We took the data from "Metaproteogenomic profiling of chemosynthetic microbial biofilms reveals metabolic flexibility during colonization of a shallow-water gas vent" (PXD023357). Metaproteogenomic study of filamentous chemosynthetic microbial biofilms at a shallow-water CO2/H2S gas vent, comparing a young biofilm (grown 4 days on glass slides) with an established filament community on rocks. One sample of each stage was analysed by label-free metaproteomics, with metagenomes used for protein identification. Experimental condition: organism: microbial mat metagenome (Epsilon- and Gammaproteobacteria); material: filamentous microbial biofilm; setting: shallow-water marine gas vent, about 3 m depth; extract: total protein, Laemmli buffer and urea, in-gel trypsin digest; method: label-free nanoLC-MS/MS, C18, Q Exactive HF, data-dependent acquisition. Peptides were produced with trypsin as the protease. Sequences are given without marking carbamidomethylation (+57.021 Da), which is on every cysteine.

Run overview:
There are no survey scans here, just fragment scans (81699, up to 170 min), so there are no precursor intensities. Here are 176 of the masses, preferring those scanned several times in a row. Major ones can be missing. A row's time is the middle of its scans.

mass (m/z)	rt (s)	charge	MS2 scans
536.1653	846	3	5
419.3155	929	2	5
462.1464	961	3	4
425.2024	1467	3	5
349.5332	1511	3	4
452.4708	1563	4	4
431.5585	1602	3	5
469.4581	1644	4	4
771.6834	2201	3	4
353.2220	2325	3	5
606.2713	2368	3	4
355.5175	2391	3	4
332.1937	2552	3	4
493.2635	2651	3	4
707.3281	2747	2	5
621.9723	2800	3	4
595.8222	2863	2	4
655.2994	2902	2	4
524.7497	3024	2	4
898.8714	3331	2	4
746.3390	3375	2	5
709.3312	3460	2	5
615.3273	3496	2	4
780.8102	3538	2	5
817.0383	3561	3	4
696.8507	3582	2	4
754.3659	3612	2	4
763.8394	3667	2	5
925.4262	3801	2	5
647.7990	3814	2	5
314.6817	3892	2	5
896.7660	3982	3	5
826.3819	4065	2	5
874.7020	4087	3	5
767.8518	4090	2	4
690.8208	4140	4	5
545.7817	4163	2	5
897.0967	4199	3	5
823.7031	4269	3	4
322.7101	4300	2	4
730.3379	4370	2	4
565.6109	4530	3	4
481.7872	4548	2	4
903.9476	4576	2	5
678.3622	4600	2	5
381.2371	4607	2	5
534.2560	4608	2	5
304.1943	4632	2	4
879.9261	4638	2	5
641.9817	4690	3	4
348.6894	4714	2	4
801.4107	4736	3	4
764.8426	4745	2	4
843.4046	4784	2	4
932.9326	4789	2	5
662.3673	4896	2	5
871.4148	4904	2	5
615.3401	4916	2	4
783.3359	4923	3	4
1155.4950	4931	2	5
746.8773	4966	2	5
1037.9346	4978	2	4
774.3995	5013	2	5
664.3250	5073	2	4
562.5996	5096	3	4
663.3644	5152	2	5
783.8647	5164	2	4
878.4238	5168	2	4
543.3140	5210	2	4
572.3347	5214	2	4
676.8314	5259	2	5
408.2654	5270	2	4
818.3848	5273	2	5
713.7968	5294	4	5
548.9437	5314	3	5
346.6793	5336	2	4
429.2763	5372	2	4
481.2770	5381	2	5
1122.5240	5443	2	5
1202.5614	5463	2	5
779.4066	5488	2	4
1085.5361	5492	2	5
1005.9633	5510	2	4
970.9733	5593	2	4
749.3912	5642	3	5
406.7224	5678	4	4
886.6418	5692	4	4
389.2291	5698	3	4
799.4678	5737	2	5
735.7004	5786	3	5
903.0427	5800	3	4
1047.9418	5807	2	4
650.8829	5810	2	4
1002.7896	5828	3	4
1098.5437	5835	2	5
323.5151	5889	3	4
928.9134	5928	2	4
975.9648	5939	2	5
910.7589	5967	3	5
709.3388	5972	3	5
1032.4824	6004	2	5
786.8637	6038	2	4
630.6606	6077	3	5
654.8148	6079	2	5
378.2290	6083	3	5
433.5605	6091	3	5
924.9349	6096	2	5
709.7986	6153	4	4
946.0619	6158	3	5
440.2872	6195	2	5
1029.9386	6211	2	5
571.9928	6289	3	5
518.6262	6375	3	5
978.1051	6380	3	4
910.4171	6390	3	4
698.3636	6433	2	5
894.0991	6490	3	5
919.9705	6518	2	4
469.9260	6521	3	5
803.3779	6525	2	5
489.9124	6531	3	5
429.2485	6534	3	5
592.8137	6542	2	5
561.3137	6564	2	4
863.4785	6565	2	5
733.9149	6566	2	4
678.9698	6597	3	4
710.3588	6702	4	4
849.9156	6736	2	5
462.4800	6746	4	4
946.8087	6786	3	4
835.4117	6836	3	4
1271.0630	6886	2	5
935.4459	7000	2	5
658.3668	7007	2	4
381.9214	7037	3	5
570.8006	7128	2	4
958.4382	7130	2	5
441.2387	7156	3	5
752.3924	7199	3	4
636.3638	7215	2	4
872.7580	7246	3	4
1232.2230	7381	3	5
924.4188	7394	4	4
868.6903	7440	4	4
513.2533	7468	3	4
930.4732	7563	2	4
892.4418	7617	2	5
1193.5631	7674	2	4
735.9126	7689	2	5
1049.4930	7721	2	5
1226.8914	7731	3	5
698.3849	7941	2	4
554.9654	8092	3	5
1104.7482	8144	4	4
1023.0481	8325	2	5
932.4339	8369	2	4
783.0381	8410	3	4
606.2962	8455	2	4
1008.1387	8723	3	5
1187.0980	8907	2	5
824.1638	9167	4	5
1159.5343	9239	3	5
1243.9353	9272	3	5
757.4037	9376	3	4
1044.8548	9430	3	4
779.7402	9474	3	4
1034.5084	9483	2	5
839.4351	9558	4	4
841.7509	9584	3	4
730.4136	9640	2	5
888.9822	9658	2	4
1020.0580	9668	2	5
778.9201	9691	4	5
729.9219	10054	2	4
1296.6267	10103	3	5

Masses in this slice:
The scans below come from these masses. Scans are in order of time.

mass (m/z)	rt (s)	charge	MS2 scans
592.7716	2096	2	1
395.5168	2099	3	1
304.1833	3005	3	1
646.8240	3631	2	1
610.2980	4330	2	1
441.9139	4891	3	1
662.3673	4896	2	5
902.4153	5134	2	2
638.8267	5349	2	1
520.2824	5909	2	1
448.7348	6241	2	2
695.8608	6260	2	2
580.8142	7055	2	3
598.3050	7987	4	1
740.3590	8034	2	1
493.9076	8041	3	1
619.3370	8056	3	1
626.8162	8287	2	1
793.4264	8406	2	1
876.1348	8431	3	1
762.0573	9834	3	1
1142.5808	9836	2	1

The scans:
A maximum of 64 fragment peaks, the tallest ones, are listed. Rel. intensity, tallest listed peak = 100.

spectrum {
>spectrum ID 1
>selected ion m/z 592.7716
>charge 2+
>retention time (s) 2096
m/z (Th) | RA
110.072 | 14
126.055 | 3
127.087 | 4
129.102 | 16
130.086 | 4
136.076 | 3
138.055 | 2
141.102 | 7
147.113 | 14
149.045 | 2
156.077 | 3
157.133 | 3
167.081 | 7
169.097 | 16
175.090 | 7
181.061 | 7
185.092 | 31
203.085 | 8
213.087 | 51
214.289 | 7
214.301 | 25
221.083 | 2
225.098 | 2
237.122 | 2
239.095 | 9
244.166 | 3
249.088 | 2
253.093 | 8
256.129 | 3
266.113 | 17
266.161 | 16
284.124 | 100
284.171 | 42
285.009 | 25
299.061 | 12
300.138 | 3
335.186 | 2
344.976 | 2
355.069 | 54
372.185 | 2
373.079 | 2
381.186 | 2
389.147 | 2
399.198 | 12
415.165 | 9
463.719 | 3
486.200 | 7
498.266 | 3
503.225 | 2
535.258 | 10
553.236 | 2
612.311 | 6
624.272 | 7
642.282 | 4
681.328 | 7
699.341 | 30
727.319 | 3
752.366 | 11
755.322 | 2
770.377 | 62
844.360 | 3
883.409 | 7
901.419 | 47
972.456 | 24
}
Explained peaks:
| m/z | ion |
|---|---|
| 147.113 | y1 +K |
| 284.171 | y2 +H |
| 399.198 | y3 +D |
| 498.266 | y4 +V |
| 612.311 | y5 +N |
| 699.341 | y6 +S |
| 770.377 | y7 +A |
| 901.419 | y8 +M |
| 972.456 | y9 +A |
| 535.258 | y10++ +P |
| 213.087 | b2 +DP |
| 284.124 | b3 +A |
| 415.165 | b4 +M |
| 486.200 | b5 +A |
| 129.102 | y1-H2O |
| 130.086 | y1-NH3 |
| 266.161 | y2-H2O |
| 381.186 | y3-H2O |
| 681.328 | y6-H2O |
| 752.366 | y7-H2O |
| 883.409 | y8-H2O |
| 266.113 | b3-H2O |
| 185.092 | a2 |
| 256.129 | a3 |
| 141.102 | internal PA-CO |
| 169.097 | internal PA |
| 175.090 | internal AM-CO |
| 203.085 | internal AM |
| 225.098 | internal DH-CO |
| 253.093 | internal DH |
| 300.138 | internal PAM |
| 372.185 | internal ASNV |
| 110.072 | H immonium |
Assignment: DPAMASNVDHK (confidence 0.99)

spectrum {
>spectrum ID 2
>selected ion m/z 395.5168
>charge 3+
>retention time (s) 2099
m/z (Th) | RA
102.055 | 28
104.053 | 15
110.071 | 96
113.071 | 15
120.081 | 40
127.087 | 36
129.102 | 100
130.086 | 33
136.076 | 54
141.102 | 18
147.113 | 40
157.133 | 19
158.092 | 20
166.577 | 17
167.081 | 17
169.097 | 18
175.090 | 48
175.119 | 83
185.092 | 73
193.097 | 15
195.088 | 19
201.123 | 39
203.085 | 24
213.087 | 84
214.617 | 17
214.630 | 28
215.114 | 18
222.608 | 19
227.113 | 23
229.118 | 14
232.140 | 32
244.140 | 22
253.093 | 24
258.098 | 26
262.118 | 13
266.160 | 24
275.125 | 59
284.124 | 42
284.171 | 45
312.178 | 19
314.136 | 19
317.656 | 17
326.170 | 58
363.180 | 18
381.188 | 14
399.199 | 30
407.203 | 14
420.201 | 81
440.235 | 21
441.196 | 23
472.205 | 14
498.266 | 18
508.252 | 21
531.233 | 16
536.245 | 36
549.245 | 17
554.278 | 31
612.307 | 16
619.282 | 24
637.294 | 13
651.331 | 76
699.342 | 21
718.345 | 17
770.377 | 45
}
The same neutral mass as scan 1, in a different charge state and at about the same time. Recurring here: that scan's b3, y1, y2, y3, y4, y5, y6 and y7.
Explained peaks:
| m/z | ion |
|---|---|
| 147.113 | y1 +K |
| 284.171 | y2 +H |
| 399.199 | y3 +D |
| 498.266 | y4 +V |
| 612.307 | y5 +N |
| 699.342 | y6 +S |
| 770.377 | y7 +A |
| 213.087 | b2 +DP |
| 284.124 | b3 +A |
| 129.102 | y1-H2O |
| 130.086 | y1-NH3 |
| 266.160 | y2-H2O |
| 381.188 | y3-H2O |
| 185.092 | a2 |
| 104.053 | M immonium |
| 110.071 | H immonium |
Assignment: DPAMASNVDHK (confidence 0.99)

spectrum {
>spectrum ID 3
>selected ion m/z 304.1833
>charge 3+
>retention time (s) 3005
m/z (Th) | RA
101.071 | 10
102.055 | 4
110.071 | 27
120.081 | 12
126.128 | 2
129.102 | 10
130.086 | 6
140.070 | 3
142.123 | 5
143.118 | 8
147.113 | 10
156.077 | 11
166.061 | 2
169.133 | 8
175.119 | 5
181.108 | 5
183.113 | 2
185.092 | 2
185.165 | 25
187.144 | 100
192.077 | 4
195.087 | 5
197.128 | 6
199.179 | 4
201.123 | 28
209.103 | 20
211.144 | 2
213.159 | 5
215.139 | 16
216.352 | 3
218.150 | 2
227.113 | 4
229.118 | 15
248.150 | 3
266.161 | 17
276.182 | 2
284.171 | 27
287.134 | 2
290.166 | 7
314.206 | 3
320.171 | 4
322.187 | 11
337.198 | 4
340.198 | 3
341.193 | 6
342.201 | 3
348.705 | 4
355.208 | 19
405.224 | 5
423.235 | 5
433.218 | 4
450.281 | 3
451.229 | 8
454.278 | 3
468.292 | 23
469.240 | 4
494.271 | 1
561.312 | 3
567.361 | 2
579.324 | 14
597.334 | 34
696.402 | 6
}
Explained peaks: nothing assigned
Assignment: unknown

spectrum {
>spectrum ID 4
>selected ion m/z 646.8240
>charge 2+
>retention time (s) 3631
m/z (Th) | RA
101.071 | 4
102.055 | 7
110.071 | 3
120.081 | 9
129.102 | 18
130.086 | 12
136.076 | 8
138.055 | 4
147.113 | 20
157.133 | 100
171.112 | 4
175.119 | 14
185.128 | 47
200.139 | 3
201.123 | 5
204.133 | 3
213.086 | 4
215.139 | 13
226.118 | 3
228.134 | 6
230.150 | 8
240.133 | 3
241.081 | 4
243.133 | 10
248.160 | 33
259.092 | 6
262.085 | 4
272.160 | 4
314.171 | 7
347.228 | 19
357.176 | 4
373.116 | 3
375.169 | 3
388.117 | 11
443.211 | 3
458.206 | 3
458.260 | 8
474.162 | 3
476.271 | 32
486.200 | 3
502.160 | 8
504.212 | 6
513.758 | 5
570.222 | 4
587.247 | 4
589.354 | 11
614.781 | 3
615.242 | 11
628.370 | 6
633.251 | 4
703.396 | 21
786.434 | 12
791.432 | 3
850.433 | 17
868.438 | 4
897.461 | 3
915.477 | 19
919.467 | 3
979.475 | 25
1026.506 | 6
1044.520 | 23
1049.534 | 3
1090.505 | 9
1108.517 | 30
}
Explained peaks:
| m/z | ion |
|---|---|
| 147.113 | y1 +K |
| 248.160 | y2 +T |
| 347.228 | y3 +V |
| 476.271 | y4 +E |
| 589.354 | y5 +I |
| 703.396 | y6 +N |
| 850.433 | y7 +M[Oxidation] |
| 979.475 | y8 +E |
| 1108.517 | y9 +E |
| 185.128 | b2 +AL |
| 314.171 | b3 +E |
| 443.211 | b4 +E |
| 129.102 | y1-H2O |
| 130.086 | y1-NH3 |
| 230.150 | y2-H2O |
| 458.260 | y4-H2O |
| 786.434 | y7-CH4SO |
| 915.477 | y8-CH4SO |
| 1044.520 | y9-CH4SO |
| 1090.505 | y9-H2O |
| 157.133 | a2 |
| 200.139 | internal NI-CO |
| 201.123 | internal VT |
| 215.139 | internal LE-CO |
| 228.134 | internal NI |
| 241.081 | internal EE-H2O |
| 243.133 | internal LE |
| 259.092 | internal EE |
| 262.085 | internal M[Oxidation]N |
| 357.176 | internal NIE |
| 375.169 | internal M[Oxidation]NI |
| 504.212 | internal EM[Oxidation]NI |
| 102.055 | E immonium |
Assignment: ALEEM[Oxidation]NIEVTK (confidence 0.99)

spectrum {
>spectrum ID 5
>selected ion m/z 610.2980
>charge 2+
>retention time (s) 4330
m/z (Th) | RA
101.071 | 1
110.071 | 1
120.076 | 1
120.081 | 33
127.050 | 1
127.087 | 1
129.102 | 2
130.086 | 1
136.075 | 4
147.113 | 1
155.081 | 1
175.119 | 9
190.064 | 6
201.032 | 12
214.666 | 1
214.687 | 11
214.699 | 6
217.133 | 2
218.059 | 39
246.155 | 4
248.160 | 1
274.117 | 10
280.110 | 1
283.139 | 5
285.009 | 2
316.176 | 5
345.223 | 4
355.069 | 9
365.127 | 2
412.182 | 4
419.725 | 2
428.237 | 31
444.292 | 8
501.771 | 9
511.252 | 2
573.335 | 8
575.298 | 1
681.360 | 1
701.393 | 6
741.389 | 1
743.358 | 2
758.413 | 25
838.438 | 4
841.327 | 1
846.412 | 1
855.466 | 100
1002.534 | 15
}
Explained peaks:
| m/z | ion |
|---|---|
| 175.119 | y1 +R |
| 246.155 | y2 +A |
| 345.223 | y3 +V |
| 444.292 | y4 +V |
| 573.335 | y5 +E |
| 701.393 | y6 +Q |
| 758.413 | y7 +G |
| 855.466 | y8 +P |
| 428.237 | y8++ |
| 1002.534 | y9 +F |
| 501.771 | y9++ |
| 218.059 | b2 +GC |
| 365.127 | b3 +F |
| 741.389 | y7-NH3 |
| 838.438 | y8-NH3 |
| 419.725 | y8-NH3++ |
| 190.064 | a2 |
| 127.087 | internal PG-CO |
| 155.081 | internal PG |
| 283.139 | internal PGQ |
| 412.182 | internal PGQE |
| 511.252 | internal PGQEV |
| 101.071 | Q immonium |
| 120.081 | F immonium |
Assignment: GCFPGQEVVAR (confidence 0.99)

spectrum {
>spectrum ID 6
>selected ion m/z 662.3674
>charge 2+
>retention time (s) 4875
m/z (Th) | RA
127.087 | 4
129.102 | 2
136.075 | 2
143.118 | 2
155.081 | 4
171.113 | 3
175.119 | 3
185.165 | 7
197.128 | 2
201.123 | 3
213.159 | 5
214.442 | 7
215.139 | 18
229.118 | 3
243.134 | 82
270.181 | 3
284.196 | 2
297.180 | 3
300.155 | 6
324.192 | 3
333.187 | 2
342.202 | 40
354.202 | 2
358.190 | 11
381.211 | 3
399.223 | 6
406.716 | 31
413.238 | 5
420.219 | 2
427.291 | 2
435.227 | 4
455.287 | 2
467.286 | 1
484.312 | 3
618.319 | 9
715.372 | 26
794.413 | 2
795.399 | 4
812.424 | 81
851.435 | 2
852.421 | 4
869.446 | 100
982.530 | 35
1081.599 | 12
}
Explained peaks:
| m/z | ion |
|---|---|
| 175.119 | y1 +R |
| 333.187 | y3 +GT |
| 420.219 | y4 +S |
| 618.319 | y6 +PT |
| 715.372 | y7 +P |
| 358.190 | y7++ |
| 812.424 | y8 +P |
| 406.716 | y8++ |
| 869.446 | y9 +G |
| 435.227 | y9++ |
| 982.530 | y10 +L |
| 1081.599 | y11 +V |
| 243.134 | b2 +IE |
| 342.202 | b3 +V |
| 455.287 | b4 +L |
| 794.413 | y8-H2O |
| 795.399 | y8-NH3 |
| 851.435 | y9-H2O |
| 852.421 | y9-NH3 |
| 324.192 | b3-H2O |
| 215.139 | a2 |
| 427.291 | a4 |
| 127.087 | internal GP-CO |
| 143.118 | internal LG-CO |
| 155.081 | internal GP |
| 171.113 | internal LG |
| 185.165 | internal VL-CO |
| 201.123 | internal EV-CO |
| 213.159 | internal VL |
| 229.118 | internal EV |
| 270.181 | internal VLG |
| 399.223 | internal EVLG |
Assignment: IEVLGPPPTSGTR (confidence 0.99)

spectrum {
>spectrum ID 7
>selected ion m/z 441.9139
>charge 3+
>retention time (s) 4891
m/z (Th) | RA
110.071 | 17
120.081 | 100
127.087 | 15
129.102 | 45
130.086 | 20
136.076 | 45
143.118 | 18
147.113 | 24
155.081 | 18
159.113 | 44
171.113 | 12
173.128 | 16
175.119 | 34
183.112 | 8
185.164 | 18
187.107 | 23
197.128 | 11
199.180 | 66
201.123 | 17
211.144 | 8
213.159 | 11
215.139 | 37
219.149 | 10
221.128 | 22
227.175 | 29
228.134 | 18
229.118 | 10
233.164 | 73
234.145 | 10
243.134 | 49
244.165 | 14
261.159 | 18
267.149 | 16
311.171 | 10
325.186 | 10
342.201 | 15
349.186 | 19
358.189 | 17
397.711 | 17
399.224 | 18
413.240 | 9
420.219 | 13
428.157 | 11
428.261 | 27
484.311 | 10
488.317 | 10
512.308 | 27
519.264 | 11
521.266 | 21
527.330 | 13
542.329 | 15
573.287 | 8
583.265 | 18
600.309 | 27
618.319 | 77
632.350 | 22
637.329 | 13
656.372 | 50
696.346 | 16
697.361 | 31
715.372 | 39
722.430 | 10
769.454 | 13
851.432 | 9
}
Same neutral mass as scan 6, at another charge and at about the same time. Shared peaks include scan 6's b2, b3, y1, y4, y6, y7 and y7++.
Explained peaks:
| m/z | ion |
|---|---|
| 175.119 | y1 +R |
| 420.219 | y4 +SGT |
| 521.266 | y5 +T |
| 618.319 | y6 +P |
| 715.372 | y7 +P |
| 358.189 | y7++ |
| 243.134 | b2 +IE |
| 342.201 | b3 +V |
| 512.308 | b5 +LG |
| 600.309 | y6-H2O |
| 697.361 | y7-H2O |
| 349.186 | y7-H2O++ |
| 397.711 | y8-H2O++ |
| 851.432 | y9-H2O |
| 215.139 | a2 |
| 484.311 | a5 |
| 399.224 | internal EVLG |
Assignment: IEVLGPPPTSGTR (confidence 0.99)

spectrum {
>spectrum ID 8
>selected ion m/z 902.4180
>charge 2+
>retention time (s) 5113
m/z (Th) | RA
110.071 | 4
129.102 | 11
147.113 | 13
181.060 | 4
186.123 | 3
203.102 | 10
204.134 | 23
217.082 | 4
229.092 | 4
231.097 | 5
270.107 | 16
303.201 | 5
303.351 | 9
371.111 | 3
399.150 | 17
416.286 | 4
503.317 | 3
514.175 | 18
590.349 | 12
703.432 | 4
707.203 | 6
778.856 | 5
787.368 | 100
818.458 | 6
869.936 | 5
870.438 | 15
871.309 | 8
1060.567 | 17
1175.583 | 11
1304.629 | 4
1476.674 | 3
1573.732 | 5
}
Explained peaks:
| m/z | ion |
|---|---|
| 147.113 | y1 +K |
| 204.134 | y2 +G |
| 303.201 | y3 +V |
| 416.286 | y4 +L |
| 503.317 | y5 +S |
| 590.349 | y6 +S |
| 703.432 | y7 +I |
| 818.458 | y8 +D |
| 1060.567 | y10 +NQ |
| 1175.583 | y11 +N[Deamidated] |
| 1304.629 | y12 +E |
| 1476.674 | y14 +GD |
| 1573.732 | y15 +P |
| 787.368 | y15++ |
| 231.097 | b2 +TE |
| 129.102 | y1-H2O |
| 186.123 | y2-H2O |
| 778.856 | y15-NH3++ |
| 203.102 | a2 |
| 270.107 | internal PGD |
| 399.150 | internal EPGD |
| 514.175 | internal PGDEN[Deamidated] |
Assignment: TEPGDEN[Deamidated]NQDISSLVGK (confidence 0.95)

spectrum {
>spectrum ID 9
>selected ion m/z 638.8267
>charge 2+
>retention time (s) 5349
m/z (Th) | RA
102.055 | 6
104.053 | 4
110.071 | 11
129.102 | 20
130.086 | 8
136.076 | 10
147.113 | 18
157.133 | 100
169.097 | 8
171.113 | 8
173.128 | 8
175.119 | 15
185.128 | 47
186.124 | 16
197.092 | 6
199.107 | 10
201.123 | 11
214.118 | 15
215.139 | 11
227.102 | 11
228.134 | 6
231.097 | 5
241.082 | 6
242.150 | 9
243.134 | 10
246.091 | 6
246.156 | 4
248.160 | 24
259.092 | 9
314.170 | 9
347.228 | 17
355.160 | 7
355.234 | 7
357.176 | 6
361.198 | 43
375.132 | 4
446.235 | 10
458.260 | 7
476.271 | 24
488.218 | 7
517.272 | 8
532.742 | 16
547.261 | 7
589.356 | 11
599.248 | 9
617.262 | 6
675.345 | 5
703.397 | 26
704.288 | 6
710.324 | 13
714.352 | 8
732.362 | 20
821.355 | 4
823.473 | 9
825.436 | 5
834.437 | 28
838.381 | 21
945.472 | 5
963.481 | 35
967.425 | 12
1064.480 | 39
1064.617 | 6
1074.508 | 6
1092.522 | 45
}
Against scan 4, this peptide measures about 15.99 Da lighter. The peaks in common include that scan's b2, b3, y1, y2, y3, y4, y5 and y6. Shifted by that mass: scan 4's y7 to 834.437, y8 to 963.481, y9 to 1092.522.
Explained peaks:
| m/z | ion |
|---|---|
| 147.113 | y1 +K |
| 248.160 | y2 +T |
| 347.228 | y3 +V |
| 476.271 | y4 +E |
| 589.356 | y5 +I |
| 703.397 | y6 +N |
| 834.437 | y7 +M |
| 963.481 | y8 +E |
| 1092.522 | y9 +E |
| 185.128 | b2 +AL |
| 314.170 | b3 +E |
| 129.102 | y1-H2O |
| 130.086 | y1-NH3 |
| 458.260 | y4-H2O |
| 945.472 | y8-H2O |
| 1074.508 | y9-H2O |
| 157.133 | a2 |
| 173.128 | internal VT-CO |
| 201.123 | internal VT |
| 215.139 | internal LE-CO |
| 228.134 | internal NI |
| 231.097 | internal EE-CO |
| 241.082 | internal EE-H2O |
| 243.134 | internal LE |
| 246.091 | internal MN |
| 259.092 | internal EE |
| 357.176 | internal NIE |
| 375.132 | internal EMN |
| 488.218 | internal EMNI |
| 102.055 | E immonium |
| 104.053 | M immonium |
Assignment: ALEEMNIEVTK (confidence 0.99)

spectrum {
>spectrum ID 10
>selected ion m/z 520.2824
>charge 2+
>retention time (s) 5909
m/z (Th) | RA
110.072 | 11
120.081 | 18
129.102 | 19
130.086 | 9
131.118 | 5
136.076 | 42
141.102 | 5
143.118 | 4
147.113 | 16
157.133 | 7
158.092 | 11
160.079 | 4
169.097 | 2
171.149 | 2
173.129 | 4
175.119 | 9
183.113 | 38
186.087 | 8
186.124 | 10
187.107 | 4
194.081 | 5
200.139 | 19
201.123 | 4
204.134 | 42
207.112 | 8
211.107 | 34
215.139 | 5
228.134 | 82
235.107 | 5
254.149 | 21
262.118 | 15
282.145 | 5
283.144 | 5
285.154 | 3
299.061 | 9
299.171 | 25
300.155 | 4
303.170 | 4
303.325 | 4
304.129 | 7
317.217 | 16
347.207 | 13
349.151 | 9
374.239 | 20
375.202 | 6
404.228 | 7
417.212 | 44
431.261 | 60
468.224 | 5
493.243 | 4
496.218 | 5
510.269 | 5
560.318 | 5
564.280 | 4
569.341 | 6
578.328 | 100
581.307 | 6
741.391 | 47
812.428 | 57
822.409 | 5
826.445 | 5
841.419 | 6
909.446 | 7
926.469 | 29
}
Explained peaks:
| m/z | ion |
|---|---|
| 147.113 | y1 +K |
| 204.134 | y2 +G |
| 317.217 | y3 +L |
| 374.239 | y4 +G |
| 431.261 | y5 +G |
| 578.328 | y6 +F |
| 741.391 | y7 +Y |
| 812.428 | y8 +A |
| 926.469 | y9 +N |
| 228.134 | b2 +LN |
| 299.171 | b3 +A |
| 129.102 | y1-H2O |
| 130.086 | y1-NH3 |
| 186.124 | y2-H2O |
| 187.107 | y2-NH3 |
| 909.446 | y9-NH3 |
| 211.107 | b2-NH3 |
| 282.145 | b3-NH3 |
| 200.139 | a2 |
| 158.092 | internal NA-CO |
| 186.087 | internal NA |
| 207.112 | internal AY-CO |
| 235.107 | internal AY |
| 262.118 | internal FGG |
| 285.154 | internal GGLG |
| 349.151 | internal NAY |
| 375.202 | internal FGGL |
| 496.218 | internal NAYF |
| 120.081 | F immonium |
| 136.076 | Y immonium |
Assignment: LNAYFGGLGK (confidence 0.99)

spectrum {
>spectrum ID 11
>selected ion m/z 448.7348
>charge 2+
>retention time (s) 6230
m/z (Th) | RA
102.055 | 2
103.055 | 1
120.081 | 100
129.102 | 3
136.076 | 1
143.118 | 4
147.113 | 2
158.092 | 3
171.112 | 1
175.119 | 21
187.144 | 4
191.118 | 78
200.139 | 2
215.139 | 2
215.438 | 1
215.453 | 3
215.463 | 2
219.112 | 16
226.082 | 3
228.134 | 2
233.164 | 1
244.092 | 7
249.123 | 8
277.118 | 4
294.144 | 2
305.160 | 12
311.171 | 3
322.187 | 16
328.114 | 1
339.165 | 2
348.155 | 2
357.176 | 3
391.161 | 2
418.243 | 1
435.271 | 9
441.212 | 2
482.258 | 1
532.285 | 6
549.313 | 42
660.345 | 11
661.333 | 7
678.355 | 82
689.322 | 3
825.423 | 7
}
Explained peaks:
| m/z | ion |
|---|---|
| 175.119 | y1 +R |
| 322.187 | y2 +F |
| 435.271 | y3 +I |
| 549.313 | y4 +N |
| 678.355 | y5 +E |
| 825.423 | y6 +F |
| 219.112 | b2 +AF |
| 348.155 | b3 +E |
| 158.092 | y1-NH3 |
| 305.160 | y2-NH3 |
| 418.243 | y3-NH3 |
| 532.285 | y4-NH3 |
| 660.345 | y5-H2O |
| 661.333 | y5-NH3 |
| 191.118 | a2 |
| 200.139 | internal NI-CO |
| 226.082 | internal EN-H2O |
| 228.134 | internal NI |
| 244.092 | internal EN |
| 249.123 | internal FE-CO |
| 277.118 | internal FE |
| 339.165 | internal ENI-H2O |
| 357.176 | internal ENI |
| 391.161 | internal FEN |
| 102.055 | E immonium |
| 120.081 | F immonium |
Assignment: AFENIFR (confidence 0.99)

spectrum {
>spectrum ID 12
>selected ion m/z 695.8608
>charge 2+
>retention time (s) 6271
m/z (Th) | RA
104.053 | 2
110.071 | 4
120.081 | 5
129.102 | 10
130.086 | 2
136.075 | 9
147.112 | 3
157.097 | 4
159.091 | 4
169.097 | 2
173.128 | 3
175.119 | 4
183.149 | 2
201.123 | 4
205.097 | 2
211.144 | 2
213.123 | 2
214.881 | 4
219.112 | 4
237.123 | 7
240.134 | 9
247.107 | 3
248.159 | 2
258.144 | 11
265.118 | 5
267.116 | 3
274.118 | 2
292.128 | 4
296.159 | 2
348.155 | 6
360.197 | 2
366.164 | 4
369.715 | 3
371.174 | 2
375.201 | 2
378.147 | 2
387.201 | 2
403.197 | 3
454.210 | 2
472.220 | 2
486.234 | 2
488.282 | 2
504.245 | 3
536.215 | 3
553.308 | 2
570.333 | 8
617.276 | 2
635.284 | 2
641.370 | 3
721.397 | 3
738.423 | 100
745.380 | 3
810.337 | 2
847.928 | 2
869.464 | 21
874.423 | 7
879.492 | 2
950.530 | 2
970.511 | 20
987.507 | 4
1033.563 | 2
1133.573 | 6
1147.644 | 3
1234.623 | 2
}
Explained peaks:
| m/z | ion |
|---|---|
| 175.119 | y1 +R |
| 360.197 | y3 +AN |
| 570.333 | y5 +PL |
| 641.370 | y6 +A |
| 738.423 | y7 +P |
| 369.715 | y7++ |
| 869.464 | y8 +M |
| 970.511 | y9 +T |
| 1133.573 | y10 +Y |
| 1234.623 | y11 +T |
| 157.097 | b2 +GV |
| 258.144 | b3 +T |
| 553.308 | y5-NH3 |
| 721.397 | y7-NH3 |
| 240.134 | b3-H2O |
| 403.197 | b4-H2O |
| 504.245 | b5-H2O |
| 635.284 | b6-H2O |
| 129.102 | a2 |
| 169.097 | internal PA |
| 173.128 | internal VT-CO |
| 183.149 | internal PL-CO |
| 201.123 | internal VT |
| 211.144 | internal PL |
| 237.123 | internal TY-CO |
| 247.107 | internal TY-H2O |
| 265.118 | internal TY |
| 348.155 | internal TYT-H2O |
| 366.164 | internal TYT |
| 104.053 | M immonium |
| 136.075 | Y immonium |
Assignment: GVTYTMPAPLANR (confidence 0.99)

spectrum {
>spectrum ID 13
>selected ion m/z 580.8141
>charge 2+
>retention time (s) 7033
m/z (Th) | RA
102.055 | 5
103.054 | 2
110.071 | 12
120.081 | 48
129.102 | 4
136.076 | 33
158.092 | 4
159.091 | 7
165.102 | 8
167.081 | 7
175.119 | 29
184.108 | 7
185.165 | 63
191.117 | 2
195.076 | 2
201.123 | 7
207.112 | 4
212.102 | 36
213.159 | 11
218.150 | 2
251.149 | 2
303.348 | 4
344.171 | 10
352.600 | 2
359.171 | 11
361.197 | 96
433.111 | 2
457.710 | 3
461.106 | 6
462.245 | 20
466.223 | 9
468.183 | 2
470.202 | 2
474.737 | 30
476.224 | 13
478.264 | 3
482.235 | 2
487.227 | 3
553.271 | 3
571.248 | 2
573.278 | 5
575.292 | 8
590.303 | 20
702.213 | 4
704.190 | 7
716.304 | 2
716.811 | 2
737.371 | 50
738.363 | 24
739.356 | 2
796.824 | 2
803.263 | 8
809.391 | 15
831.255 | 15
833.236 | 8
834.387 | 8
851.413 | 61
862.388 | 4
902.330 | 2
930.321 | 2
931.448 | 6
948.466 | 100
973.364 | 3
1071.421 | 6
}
Explained peaks:
| m/z | ion |
|---|---|
| 175.119 | y1 +R |
| 361.197 | y2 +W |
| 462.245 | y3 +T |
| 590.303 | y4 +Q |
| 737.371 | y5 +F |
| 851.413 | y6 +N |
| 948.466 | y7 +P |
| 474.737 | y7++ |
| 213.159 | b2 +VI |
| 158.092 | y1-NH3 |
| 344.171 | y2-NH3 |
| 573.278 | y4-NH3 |
| 834.387 | y6-NH3 |
| 931.448 | y7-NH3 |
| 466.223 | y7-NH3++ |
| 185.165 | a2 |
| 184.108 | internal PN-CO |
| 212.102 | internal PN |
| 359.171 | internal PNF |
| 487.227 | internal PNFQ |
| 120.081 | F immonium |
| 159.091 | W immonium |
Assignment: VIPNFQTWR (confidence 0.99)

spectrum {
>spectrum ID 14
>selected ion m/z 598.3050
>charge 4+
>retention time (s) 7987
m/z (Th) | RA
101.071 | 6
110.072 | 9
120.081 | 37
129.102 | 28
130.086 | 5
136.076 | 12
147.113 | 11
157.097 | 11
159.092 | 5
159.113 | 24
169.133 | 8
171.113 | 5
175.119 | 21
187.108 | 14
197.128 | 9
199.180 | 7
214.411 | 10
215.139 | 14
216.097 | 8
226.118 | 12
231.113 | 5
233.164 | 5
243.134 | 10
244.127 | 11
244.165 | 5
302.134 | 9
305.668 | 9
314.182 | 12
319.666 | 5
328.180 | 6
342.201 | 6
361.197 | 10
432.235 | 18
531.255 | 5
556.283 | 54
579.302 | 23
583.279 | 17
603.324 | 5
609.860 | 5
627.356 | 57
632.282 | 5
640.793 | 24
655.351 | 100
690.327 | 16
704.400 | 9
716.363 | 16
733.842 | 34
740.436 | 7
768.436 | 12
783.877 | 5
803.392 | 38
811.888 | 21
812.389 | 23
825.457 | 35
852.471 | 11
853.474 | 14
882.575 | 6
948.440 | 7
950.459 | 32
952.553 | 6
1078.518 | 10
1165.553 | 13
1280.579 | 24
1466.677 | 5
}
Explained peaks:
| m/z | ion |
|---|---|
| 175.119 | y1 +R |
| 361.197 | y2 +W |
| 432.235 | y3 +A |
| 579.302 | y4 +F |
| 716.363 | y5 +H |
| 803.392 | y6 +S |
| 950.459 | y7 +F |
| 1078.518 | y8 +Q |
| 1165.553 | y9 +S |
| 583.279 | y9++ |
| 1280.579 | y10 +D |
| 640.793 | y10++ |
| 690.327 | y11++ +V |
| 1466.677 | y12 +S |
| 733.842 | y12++ |
| 811.888 | y14++ +GV |
| 556.283 | b5 |
| 655.351 | b6 +V |
| 328.180 | b6++ |
| 768.436 | b7 +I |
| 825.457 | b8 +G |
| 531.255 | y8-NH3++ |
| 632.282 | y10-NH3++ |
| 319.666 | b6-NH3++ |
| 627.356 | a6 |
| 740.436 | a7 |
| 129.102 | internal GV-CO |
| 157.097 | internal GV |
| 159.113 | internal VS-CO |
| 171.113 | internal IG |
| 187.108 | internal VS |
| 216.097 | internal SQ |
| 226.118 | internal GVS-H2O |
| 244.127 | internal GVS |
| 302.134 | internal SVD |
| 101.071 | Q immonium |
| 110.072 | H immonium |
| 120.081 | F immonium |
| 159.092 | W immonium |
| 812.389 | y14++ iso1 |
Assignment: ERGVNVIGVSVDSQFSHFAWR (confidence 0.99)

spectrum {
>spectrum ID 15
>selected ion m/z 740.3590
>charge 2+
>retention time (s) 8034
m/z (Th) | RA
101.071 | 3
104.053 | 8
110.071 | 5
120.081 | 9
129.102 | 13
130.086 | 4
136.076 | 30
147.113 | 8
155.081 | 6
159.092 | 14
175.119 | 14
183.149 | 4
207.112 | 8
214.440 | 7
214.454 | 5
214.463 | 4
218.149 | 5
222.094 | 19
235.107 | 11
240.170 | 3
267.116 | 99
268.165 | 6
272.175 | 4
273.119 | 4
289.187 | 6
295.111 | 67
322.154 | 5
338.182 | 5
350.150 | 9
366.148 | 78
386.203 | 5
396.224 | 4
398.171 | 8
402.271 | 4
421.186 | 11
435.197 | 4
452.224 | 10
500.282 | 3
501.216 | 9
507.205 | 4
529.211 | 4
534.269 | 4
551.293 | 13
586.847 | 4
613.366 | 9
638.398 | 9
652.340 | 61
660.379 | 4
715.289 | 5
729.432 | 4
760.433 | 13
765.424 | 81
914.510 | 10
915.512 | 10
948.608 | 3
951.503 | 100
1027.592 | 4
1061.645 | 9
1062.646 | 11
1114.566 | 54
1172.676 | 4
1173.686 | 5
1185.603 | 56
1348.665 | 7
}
Explained peaks:
| m/z | ion |
|---|---|
| 175.119 | y1 +R |
| 338.182 | y2 +Y |
| 452.224 | y3 +N |
| 551.293 | y4 +V |
| 652.340 | y5 +T |
| 765.424 | y6 +I |
| 951.503 | y7 +W |
| 1114.566 | y8 +Y |
| 1185.603 | y9 +A |
| 1348.665 | y10 +Y |
| 295.111 | b2 +MY |
| 366.148 | b3 +A |
| 529.211 | b4 +Y |
| 715.289 | b5 +W |
| 435.197 | y3-NH3 |
| 534.269 | y4-NH3 |
| 267.116 | a2 |
| 501.216 | a4 |
| 207.112 | internal YA-CO |
| 235.107 | internal YA |
| 322.154 | internal YW-CO |
| 350.150 | internal YW |
| 398.171 | internal YAY |
| 421.186 | internal AYW |
| 104.053 | M immonium |
| 136.076 | Y immonium |
| 159.092 | W immonium |
Assignment: MYAYWITVNYR (confidence 0.99)
Looks chimeric with: KVNSAIFPGLQGGPLVHVIAAK, charge 3, m/z 739.44; its peaks: y1 147.113, y2 218.149, y3 289.187, y4 402.271, b5 500.282, b6 613.366, y6 638.398, b7 760.433, b9 914.510, b10 1027.592, y11 1061.645

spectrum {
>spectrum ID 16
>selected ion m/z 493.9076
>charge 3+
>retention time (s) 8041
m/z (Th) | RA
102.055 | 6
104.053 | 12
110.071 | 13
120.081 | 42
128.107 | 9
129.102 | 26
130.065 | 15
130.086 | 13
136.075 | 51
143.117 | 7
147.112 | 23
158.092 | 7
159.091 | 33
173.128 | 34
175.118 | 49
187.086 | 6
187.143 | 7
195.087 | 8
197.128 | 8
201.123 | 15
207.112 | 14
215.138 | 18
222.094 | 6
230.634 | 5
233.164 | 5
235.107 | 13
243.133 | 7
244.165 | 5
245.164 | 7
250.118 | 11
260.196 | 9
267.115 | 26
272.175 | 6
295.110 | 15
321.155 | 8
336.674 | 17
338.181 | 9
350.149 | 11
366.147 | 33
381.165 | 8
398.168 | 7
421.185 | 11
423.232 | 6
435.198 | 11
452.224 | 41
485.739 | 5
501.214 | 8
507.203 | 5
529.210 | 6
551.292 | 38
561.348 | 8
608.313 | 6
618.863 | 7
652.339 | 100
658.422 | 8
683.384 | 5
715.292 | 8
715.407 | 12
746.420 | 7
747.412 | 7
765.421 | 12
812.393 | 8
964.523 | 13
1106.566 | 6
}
Same neutral mass as scan 15, in a different charge state and at about the same time. The peaks in common include scan 15's b4, b5, y1, y2, y3, y4, y5 and y6.
Explained peaks:
| m/z | ion |
|---|---|
| 175.118 | y1 +R |
| 338.181 | y2 +Y |
| 452.224 | y3 +N |
| 551.292 | y4 +V |
| 652.339 | y5 +T |
| 765.421 | y6 +I |
| 295.110 | b2 +MY |
| 366.147 | b3 +A |
| 529.210 | b4 +Y |
| 715.292 | b5 +W |
| 158.092 | y1-NH3 |
| 321.155 | y2-NH3 |
| 435.198 | y3-NH3 |
| 747.412 | y6-H2O |
| 267.115 | a2 |
| 501.214 | a4 |
| 173.128 | internal TV-CO |
| 187.143 | internal IT-CO |
| 197.128 | internal IT-H2O |
| 201.123 | internal TV |
| 207.112 | internal YA-CO |
| 215.138 | internal IT |
| 235.107 | internal YA |
| 350.149 | internal YW |
| 398.168 | internal YAY |
| 421.185 | internal AYW |
| 104.053 | M immonium |
| 136.075 | Y immonium |
| 159.091 | W immonium |
Assignment: MYAYWITVNYR (confidence 0.99)

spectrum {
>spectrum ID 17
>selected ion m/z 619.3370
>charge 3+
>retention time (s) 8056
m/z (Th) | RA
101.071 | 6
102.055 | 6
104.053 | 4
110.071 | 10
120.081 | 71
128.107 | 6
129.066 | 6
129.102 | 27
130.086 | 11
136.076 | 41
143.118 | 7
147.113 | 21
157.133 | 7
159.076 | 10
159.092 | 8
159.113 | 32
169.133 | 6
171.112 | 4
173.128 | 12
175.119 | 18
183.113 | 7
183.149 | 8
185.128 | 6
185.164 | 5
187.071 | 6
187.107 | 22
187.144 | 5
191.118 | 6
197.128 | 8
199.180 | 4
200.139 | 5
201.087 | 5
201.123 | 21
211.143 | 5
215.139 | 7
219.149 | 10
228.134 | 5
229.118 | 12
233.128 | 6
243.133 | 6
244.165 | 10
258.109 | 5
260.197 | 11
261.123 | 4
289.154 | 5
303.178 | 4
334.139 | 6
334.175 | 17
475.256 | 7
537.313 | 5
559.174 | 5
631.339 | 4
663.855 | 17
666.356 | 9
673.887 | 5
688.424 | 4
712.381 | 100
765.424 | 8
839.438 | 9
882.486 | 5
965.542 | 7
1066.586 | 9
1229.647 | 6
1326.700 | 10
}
Explained peaks:
| m/z | ion |
|---|---|
| 175.119 | y1 +R |
| 537.313 | y4 +AYK |
| 666.356 | y5 +E |
| 765.424 | y6 +V |
| 965.542 | y8 +SL |
| 1066.586 | y9 +T |
| 1229.647 | y10 +Y |
| 1326.700 | y11 +P |
| 663.855 | y11++ |
| 712.381 | y12++ +P |
| 187.107 | b2 +SV |
| 334.175 | b3 +F |
| 159.113 | a2 |
| 169.133 | internal VP-CO |
| 173.128 | internal SL-CO |
| 183.113 | internal SL-H2O |
| 197.128 | internal VP |
| 201.087 | internal EA |
| 201.123 | internal SL |
| 229.118 | internal VE |
| 233.128 | internal PY-CO |
| 261.123 | internal PY |
| 102.055 | E immonium |
| 120.081 | F immonium |
| 136.076 | Y immonium |
Assignment: SVFVPPYTSLVEAYKR (confidence 0.99)

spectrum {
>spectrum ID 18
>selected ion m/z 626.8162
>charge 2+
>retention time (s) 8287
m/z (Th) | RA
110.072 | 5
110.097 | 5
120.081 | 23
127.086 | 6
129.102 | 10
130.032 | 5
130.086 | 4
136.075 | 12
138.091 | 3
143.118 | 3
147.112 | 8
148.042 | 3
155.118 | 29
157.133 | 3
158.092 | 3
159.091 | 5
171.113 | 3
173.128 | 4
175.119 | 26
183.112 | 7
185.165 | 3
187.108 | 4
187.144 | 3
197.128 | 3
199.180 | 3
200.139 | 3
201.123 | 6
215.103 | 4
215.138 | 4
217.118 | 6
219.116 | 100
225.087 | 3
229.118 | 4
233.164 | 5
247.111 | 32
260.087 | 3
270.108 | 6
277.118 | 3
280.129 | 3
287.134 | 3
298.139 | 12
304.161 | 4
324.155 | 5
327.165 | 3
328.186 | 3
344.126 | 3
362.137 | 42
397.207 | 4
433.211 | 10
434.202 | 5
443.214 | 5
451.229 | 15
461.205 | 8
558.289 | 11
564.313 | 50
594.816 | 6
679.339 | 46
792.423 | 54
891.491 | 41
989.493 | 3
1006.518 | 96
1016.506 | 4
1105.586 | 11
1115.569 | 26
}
Explained peaks:
| m/z | ion |
|---|---|
| 175.119 | y1 +R |
| 304.161 | y2 +E |
| 451.229 | y3 +F |
| 564.313 | y4 +I |
| 679.339 | y5 +D |
| 792.423 | y6 +I |
| 891.491 | y7 +V |
| 1006.518 | y8 +D |
| 1105.586 | y9 +V |
| 247.111 | b2 +M[Oxidation]V |
| 362.137 | b3 +D |
| 461.205 | b4 +V |
| 158.092 | y1-NH3 |
| 287.134 | y2-NH3 |
| 434.202 | y3-NH3 |
| 989.493 | y8-NH3 |
| 183.112 | b2-CH4SO |
| 298.139 | b3-CH4SO |
| 344.126 | b3-H2O |
| 397.207 | b4-CH4SO |
| 219.116 | a2 |
| 433.211 | a4 |
| 594.816 | precursor-CH4SO++ |
| 187.108 | internal VD-CO |
| 201.123 | internal ID-CO |
| 215.103 | internal VD |
| 229.118 | internal ID |
| 277.118 | internal FE |
| 328.186 | internal DVI |
| 443.214 | internal DVID |
| 120.081 | F immonium |
Assignment: M[Oxidation]VDVIDIFER (confidence 0.99)

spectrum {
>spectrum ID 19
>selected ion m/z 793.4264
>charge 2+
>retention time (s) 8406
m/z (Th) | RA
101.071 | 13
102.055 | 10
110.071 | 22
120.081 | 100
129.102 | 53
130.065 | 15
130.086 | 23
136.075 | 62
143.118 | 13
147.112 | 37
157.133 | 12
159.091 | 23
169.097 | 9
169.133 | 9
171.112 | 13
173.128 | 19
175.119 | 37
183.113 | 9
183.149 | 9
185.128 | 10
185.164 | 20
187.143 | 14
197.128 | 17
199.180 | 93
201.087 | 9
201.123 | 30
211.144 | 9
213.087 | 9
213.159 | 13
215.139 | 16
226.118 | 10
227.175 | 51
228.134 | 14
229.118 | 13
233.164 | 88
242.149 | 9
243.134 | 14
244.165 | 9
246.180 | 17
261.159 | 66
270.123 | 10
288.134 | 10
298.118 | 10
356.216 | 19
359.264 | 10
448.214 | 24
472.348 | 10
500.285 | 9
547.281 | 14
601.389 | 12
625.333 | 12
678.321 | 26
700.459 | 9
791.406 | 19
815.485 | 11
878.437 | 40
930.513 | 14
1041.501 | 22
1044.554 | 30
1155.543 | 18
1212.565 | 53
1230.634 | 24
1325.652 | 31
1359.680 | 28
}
Explained peaks:
| m/z | ion |
|---|---|
| 147.112 | y1 +K |
| 246.180 | y2 +V |
| 359.264 | y3 +I |
| 472.348 | y4 +L |
| 601.389 | y5 +E |
| 700.459 | y6 +V |
| 815.485 | y7 +N[Deamidated] |
| 930.513 | y8 +D |
| 1044.554 | y9 +N |
| 1230.634 | y10 +W |
| 1359.680 | y11 +E |
| 227.175 | b2 +II |
| 356.216 | b3 +E |
| 129.102 | y1-H2O |
| 130.086 | y1-NH3 |
| 199.180 | a2 |
| 102.055 | E immonium |
| 159.091 | W immonium |
Assignment: IIEWNDN[Deamidated]VELIVK (confidence 0.99)

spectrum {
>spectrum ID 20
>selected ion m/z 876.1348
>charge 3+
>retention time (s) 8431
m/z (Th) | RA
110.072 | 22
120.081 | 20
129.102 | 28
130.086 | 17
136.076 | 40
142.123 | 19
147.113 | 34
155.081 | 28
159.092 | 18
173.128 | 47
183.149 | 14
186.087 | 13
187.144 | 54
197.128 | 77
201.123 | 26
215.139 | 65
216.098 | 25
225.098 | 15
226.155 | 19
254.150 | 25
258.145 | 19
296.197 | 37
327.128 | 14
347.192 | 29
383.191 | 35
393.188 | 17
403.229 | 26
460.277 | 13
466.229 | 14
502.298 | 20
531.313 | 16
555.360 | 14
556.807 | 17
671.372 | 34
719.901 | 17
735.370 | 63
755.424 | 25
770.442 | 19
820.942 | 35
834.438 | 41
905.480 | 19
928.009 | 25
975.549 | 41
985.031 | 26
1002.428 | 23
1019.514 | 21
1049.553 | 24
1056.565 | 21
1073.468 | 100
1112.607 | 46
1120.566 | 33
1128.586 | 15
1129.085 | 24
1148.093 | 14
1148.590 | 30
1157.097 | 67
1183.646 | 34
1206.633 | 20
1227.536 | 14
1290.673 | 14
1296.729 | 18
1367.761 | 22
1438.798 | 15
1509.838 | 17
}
Explained peaks:
| m/z | ion |
|---|---|
| 147.113 | y1 +K |
| 403.229 | y4 +NAA |
| 502.298 | y5 +V |
| 975.549 | y10 |
| 1112.607 | y11 +H |
| 556.807 | y11++ |
| 1183.646 | y12 +A |
| 1296.729 | y13 +L |
| 1367.761 | y14 +A |
| 1438.798 | y15 +A |
| 719.901 | y15++ |
| 1509.838 | y16 +A |
| 755.424 | y16++ |
| 820.942 | y17++ +M |
| 928.009 | y19++ +TL |
| 985.031 | y20++ +N |
| 1049.553 | y21++ +E |
| 1128.586 | y23++ +GT |
| 1157.097 | y24++ +G |
| 1206.633 | y25++ +V |
| 215.139 | b2 +IT |
| 129.102 | y1-H2O |
| 130.086 | y1-NH3 |
| 201.123 | y2-NH3 |
| 1148.093 | y24-H2O++ |
| 1148.590 | y24-NH3++ |
| 197.128 | b2-H2O |
| 296.197 | b3-H2O |
| 187.144 | a2 |
| 186.087 | internal NA |
| 216.098 | internal NT |
| 258.145 | internal TVG |
| 110.072 | H immonium |
| 1129.085 | y23++ iso1 |
Assignment: ITVGGTENTLMAAALAHGTTTIVNAAK (confidence 0.99)
Looks chimeric with: TPGHPEYGYAPGVETTTGPLGQGITNAVGM[Oxidation]AIAEK, charge 4, m/z 875.93; its peaks: y3 347.192, b4 393.188, y4 460.277, y5 531.313, y7 735.370, y8 834.438, y9 905.480, b9 1002.428, y10 1019.514, b10 1073.468, y11 1120.566, b12 1227.536, y13 1290.673

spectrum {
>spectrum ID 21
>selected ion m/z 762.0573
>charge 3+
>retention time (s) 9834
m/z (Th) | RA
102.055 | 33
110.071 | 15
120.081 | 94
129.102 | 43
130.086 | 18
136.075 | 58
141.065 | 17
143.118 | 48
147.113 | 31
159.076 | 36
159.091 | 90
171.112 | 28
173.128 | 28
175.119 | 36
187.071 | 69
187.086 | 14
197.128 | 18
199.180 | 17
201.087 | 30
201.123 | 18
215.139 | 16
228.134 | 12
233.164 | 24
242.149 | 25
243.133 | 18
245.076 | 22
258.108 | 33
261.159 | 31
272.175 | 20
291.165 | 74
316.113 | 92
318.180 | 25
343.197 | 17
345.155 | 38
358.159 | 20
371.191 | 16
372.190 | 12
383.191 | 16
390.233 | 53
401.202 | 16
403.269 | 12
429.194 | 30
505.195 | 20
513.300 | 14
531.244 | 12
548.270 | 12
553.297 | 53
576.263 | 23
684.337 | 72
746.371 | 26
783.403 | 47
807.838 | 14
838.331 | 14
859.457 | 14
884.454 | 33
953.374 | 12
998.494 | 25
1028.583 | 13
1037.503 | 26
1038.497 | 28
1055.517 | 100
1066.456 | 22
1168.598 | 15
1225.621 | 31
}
Explained peaks:
| m/z | ion |
|---|---|
| 147.113 | y1 +K |
| 291.165 | y3 +GS |
| 390.233 | y4 +V |
| 553.297 | y5 +Y |
| 684.337 | y6 +M |
| 783.403 | y7 +V |
| 884.454 | y8 +T |
| 998.494 | y9 +N |
| 1055.517 | y10 +G |
| 1168.598 | y11 +I |
| 1225.621 | y12 +G |
| 187.071 | b2 +AD |
| 316.113 | b3 +E |
| 429.194 | b4 +I |
| 576.263 | b5 +F |
| 746.371 | b7 +LG |
| 859.457 | b8 +I |
| 129.102 | y1-H2O |
| 130.086 | y1-NH3 |
| 1037.503 | y10-H2O |
| 1038.497 | y10-NH3 |
| 159.076 | a2 |
| 401.202 | a4 |
| 548.270 | a5 |
| 143.118 | internal LG-CO |
| 171.112 | internal LG |
| 173.128 | internal TV-CO |
| 201.087 | internal AE |
| 201.123 | internal TV |
| 215.139 | internal EI-CO |
| 228.134 | internal GIG |
| 233.164 | internal IF-CO |
| 242.149 | internal GIA |
| 243.133 | internal EI |
| 245.076 | internal DE |
| 258.108 | internal AEG |
| 261.159 | internal IF |
| 318.180 | internal FLG |
| 358.159 | internal DEI |
| 371.191 | internal GIAE |
| 372.190 | internal GNTV |
| 102.055 | E immonium |
| 120.081 | F immonium |
| 136.075 | Y immonium |
Assignment: ADEIFLGIAEGIGNTVMYVGSK (confidence 0.50); or ADEIFLGIAEGLGNTVMYVGSK (confidence 0.50)

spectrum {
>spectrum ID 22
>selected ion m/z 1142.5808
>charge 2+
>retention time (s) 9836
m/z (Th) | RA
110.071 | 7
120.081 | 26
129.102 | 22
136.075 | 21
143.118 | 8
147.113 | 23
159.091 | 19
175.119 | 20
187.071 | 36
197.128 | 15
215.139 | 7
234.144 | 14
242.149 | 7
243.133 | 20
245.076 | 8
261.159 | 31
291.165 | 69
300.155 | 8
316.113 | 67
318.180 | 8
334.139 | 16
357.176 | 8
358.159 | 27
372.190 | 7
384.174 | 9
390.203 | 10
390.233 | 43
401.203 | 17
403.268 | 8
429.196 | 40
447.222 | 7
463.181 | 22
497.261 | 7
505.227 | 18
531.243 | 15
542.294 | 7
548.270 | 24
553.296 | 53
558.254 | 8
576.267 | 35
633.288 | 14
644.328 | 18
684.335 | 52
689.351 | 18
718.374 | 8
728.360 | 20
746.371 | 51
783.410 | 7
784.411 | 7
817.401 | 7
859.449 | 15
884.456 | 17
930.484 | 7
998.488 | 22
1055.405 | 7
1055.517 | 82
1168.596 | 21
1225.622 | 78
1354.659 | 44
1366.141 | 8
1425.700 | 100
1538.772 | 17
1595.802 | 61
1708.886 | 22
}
Explained peaks:
| m/z | ion |
|---|---|
| 147.113 | y1 +K |
| 234.144 | y2 +S |
| 291.165 | y3 +G |
| 390.233 | y4 +V |
| 553.296 | y5 +Y |
| 684.335 | y6 +M |
| 783.410 | y7 +V |
| 884.456 | y8 +T |
| 998.488 | y9 +N |
| 1055.517 | y10 +G |
| 1168.596 | y11 +I |
| 1225.622 | y12 +G |
| 1354.659 | y13 +E |
| 1425.700 | y14 +A |
| 1538.772 | y15 +I |
| 1595.802 | y16 +G |
| 1708.886 | y17 +L |
| 187.071 | b2 +AD |
| 316.113 | b3 +E |
| 429.196 | b4 +I |
| 576.267 | b5 +F |
| 689.351 | b6 +L |
| 746.371 | b7 +G |
| 859.449 | b8 +I |
| 930.484 | b9 +A |
| 129.102 | y1-H2O |
| 558.254 | b5-H2O |
| 728.360 | b7-H2O |
| 401.203 | a4 |
| 548.270 | a5 |
| 718.374 | a7 |
| 215.139 | internal EI-CO |
| 242.149 | internal GIA |
| 243.133 | internal EI |
| 245.076 | internal DE |
| 261.159 | internal IF |
| 300.155 | internal EGI |
| 318.180 | internal FLG |
| 357.176 | internal EGIG |
| 358.159 | internal DEI |
| 372.190 | internal GNTV |
| 390.203 | internal EIF |
| 505.227 | internal DEIF |
| 120.081 | F immonium |
| 136.075 | Y immonium |
| 784.411 | y7 iso1 |
Assignment: ADEIFLGIAEGIGNTVMYVGSK (confidence 0.50); or ADEIFLGIAEGLGNTVMYVGSK (confidence 0.50)

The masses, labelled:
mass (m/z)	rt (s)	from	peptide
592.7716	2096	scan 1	DPAMASNVDHK
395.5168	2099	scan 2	DPAMASNVDHK
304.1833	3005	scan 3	unknown
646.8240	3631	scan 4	ALEEM[Oxidation]NIEVTK
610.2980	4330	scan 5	GCFPGQEVVAR
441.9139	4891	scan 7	IEVLGPPPTSGTR
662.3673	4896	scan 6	IEVLGPPPTSGTR
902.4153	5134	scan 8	TEPGDEN[Deamidated]NQDISSLVGK
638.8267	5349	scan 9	ALEEMNIEVTK
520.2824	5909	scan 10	LNAYFGGLGK
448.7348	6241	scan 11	AFENIFR
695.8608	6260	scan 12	GVTYTMPAPLANR
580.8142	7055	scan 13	VIPNFQTWR
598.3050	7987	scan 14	ERGVNVIGVSVDSQFSHFAWR
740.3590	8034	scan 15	MYAYWITVNYR
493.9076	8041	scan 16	MYAYWITVNYR
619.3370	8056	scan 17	SVFVPPYTSLVEAYKR
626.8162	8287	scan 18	M[Oxidation]VDVIDIFER
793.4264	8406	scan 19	IIEWNDN[Deamidated]VELIVK
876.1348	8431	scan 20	ITVGGTENTLMAAALAHGTTTIVNAAK
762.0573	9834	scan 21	ADEIFLGIAEGIGNTVMYVGSK (I or L uncertain)
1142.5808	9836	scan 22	ADEIFLGIAEGIGNTVMYVGSK (I or L uncertain)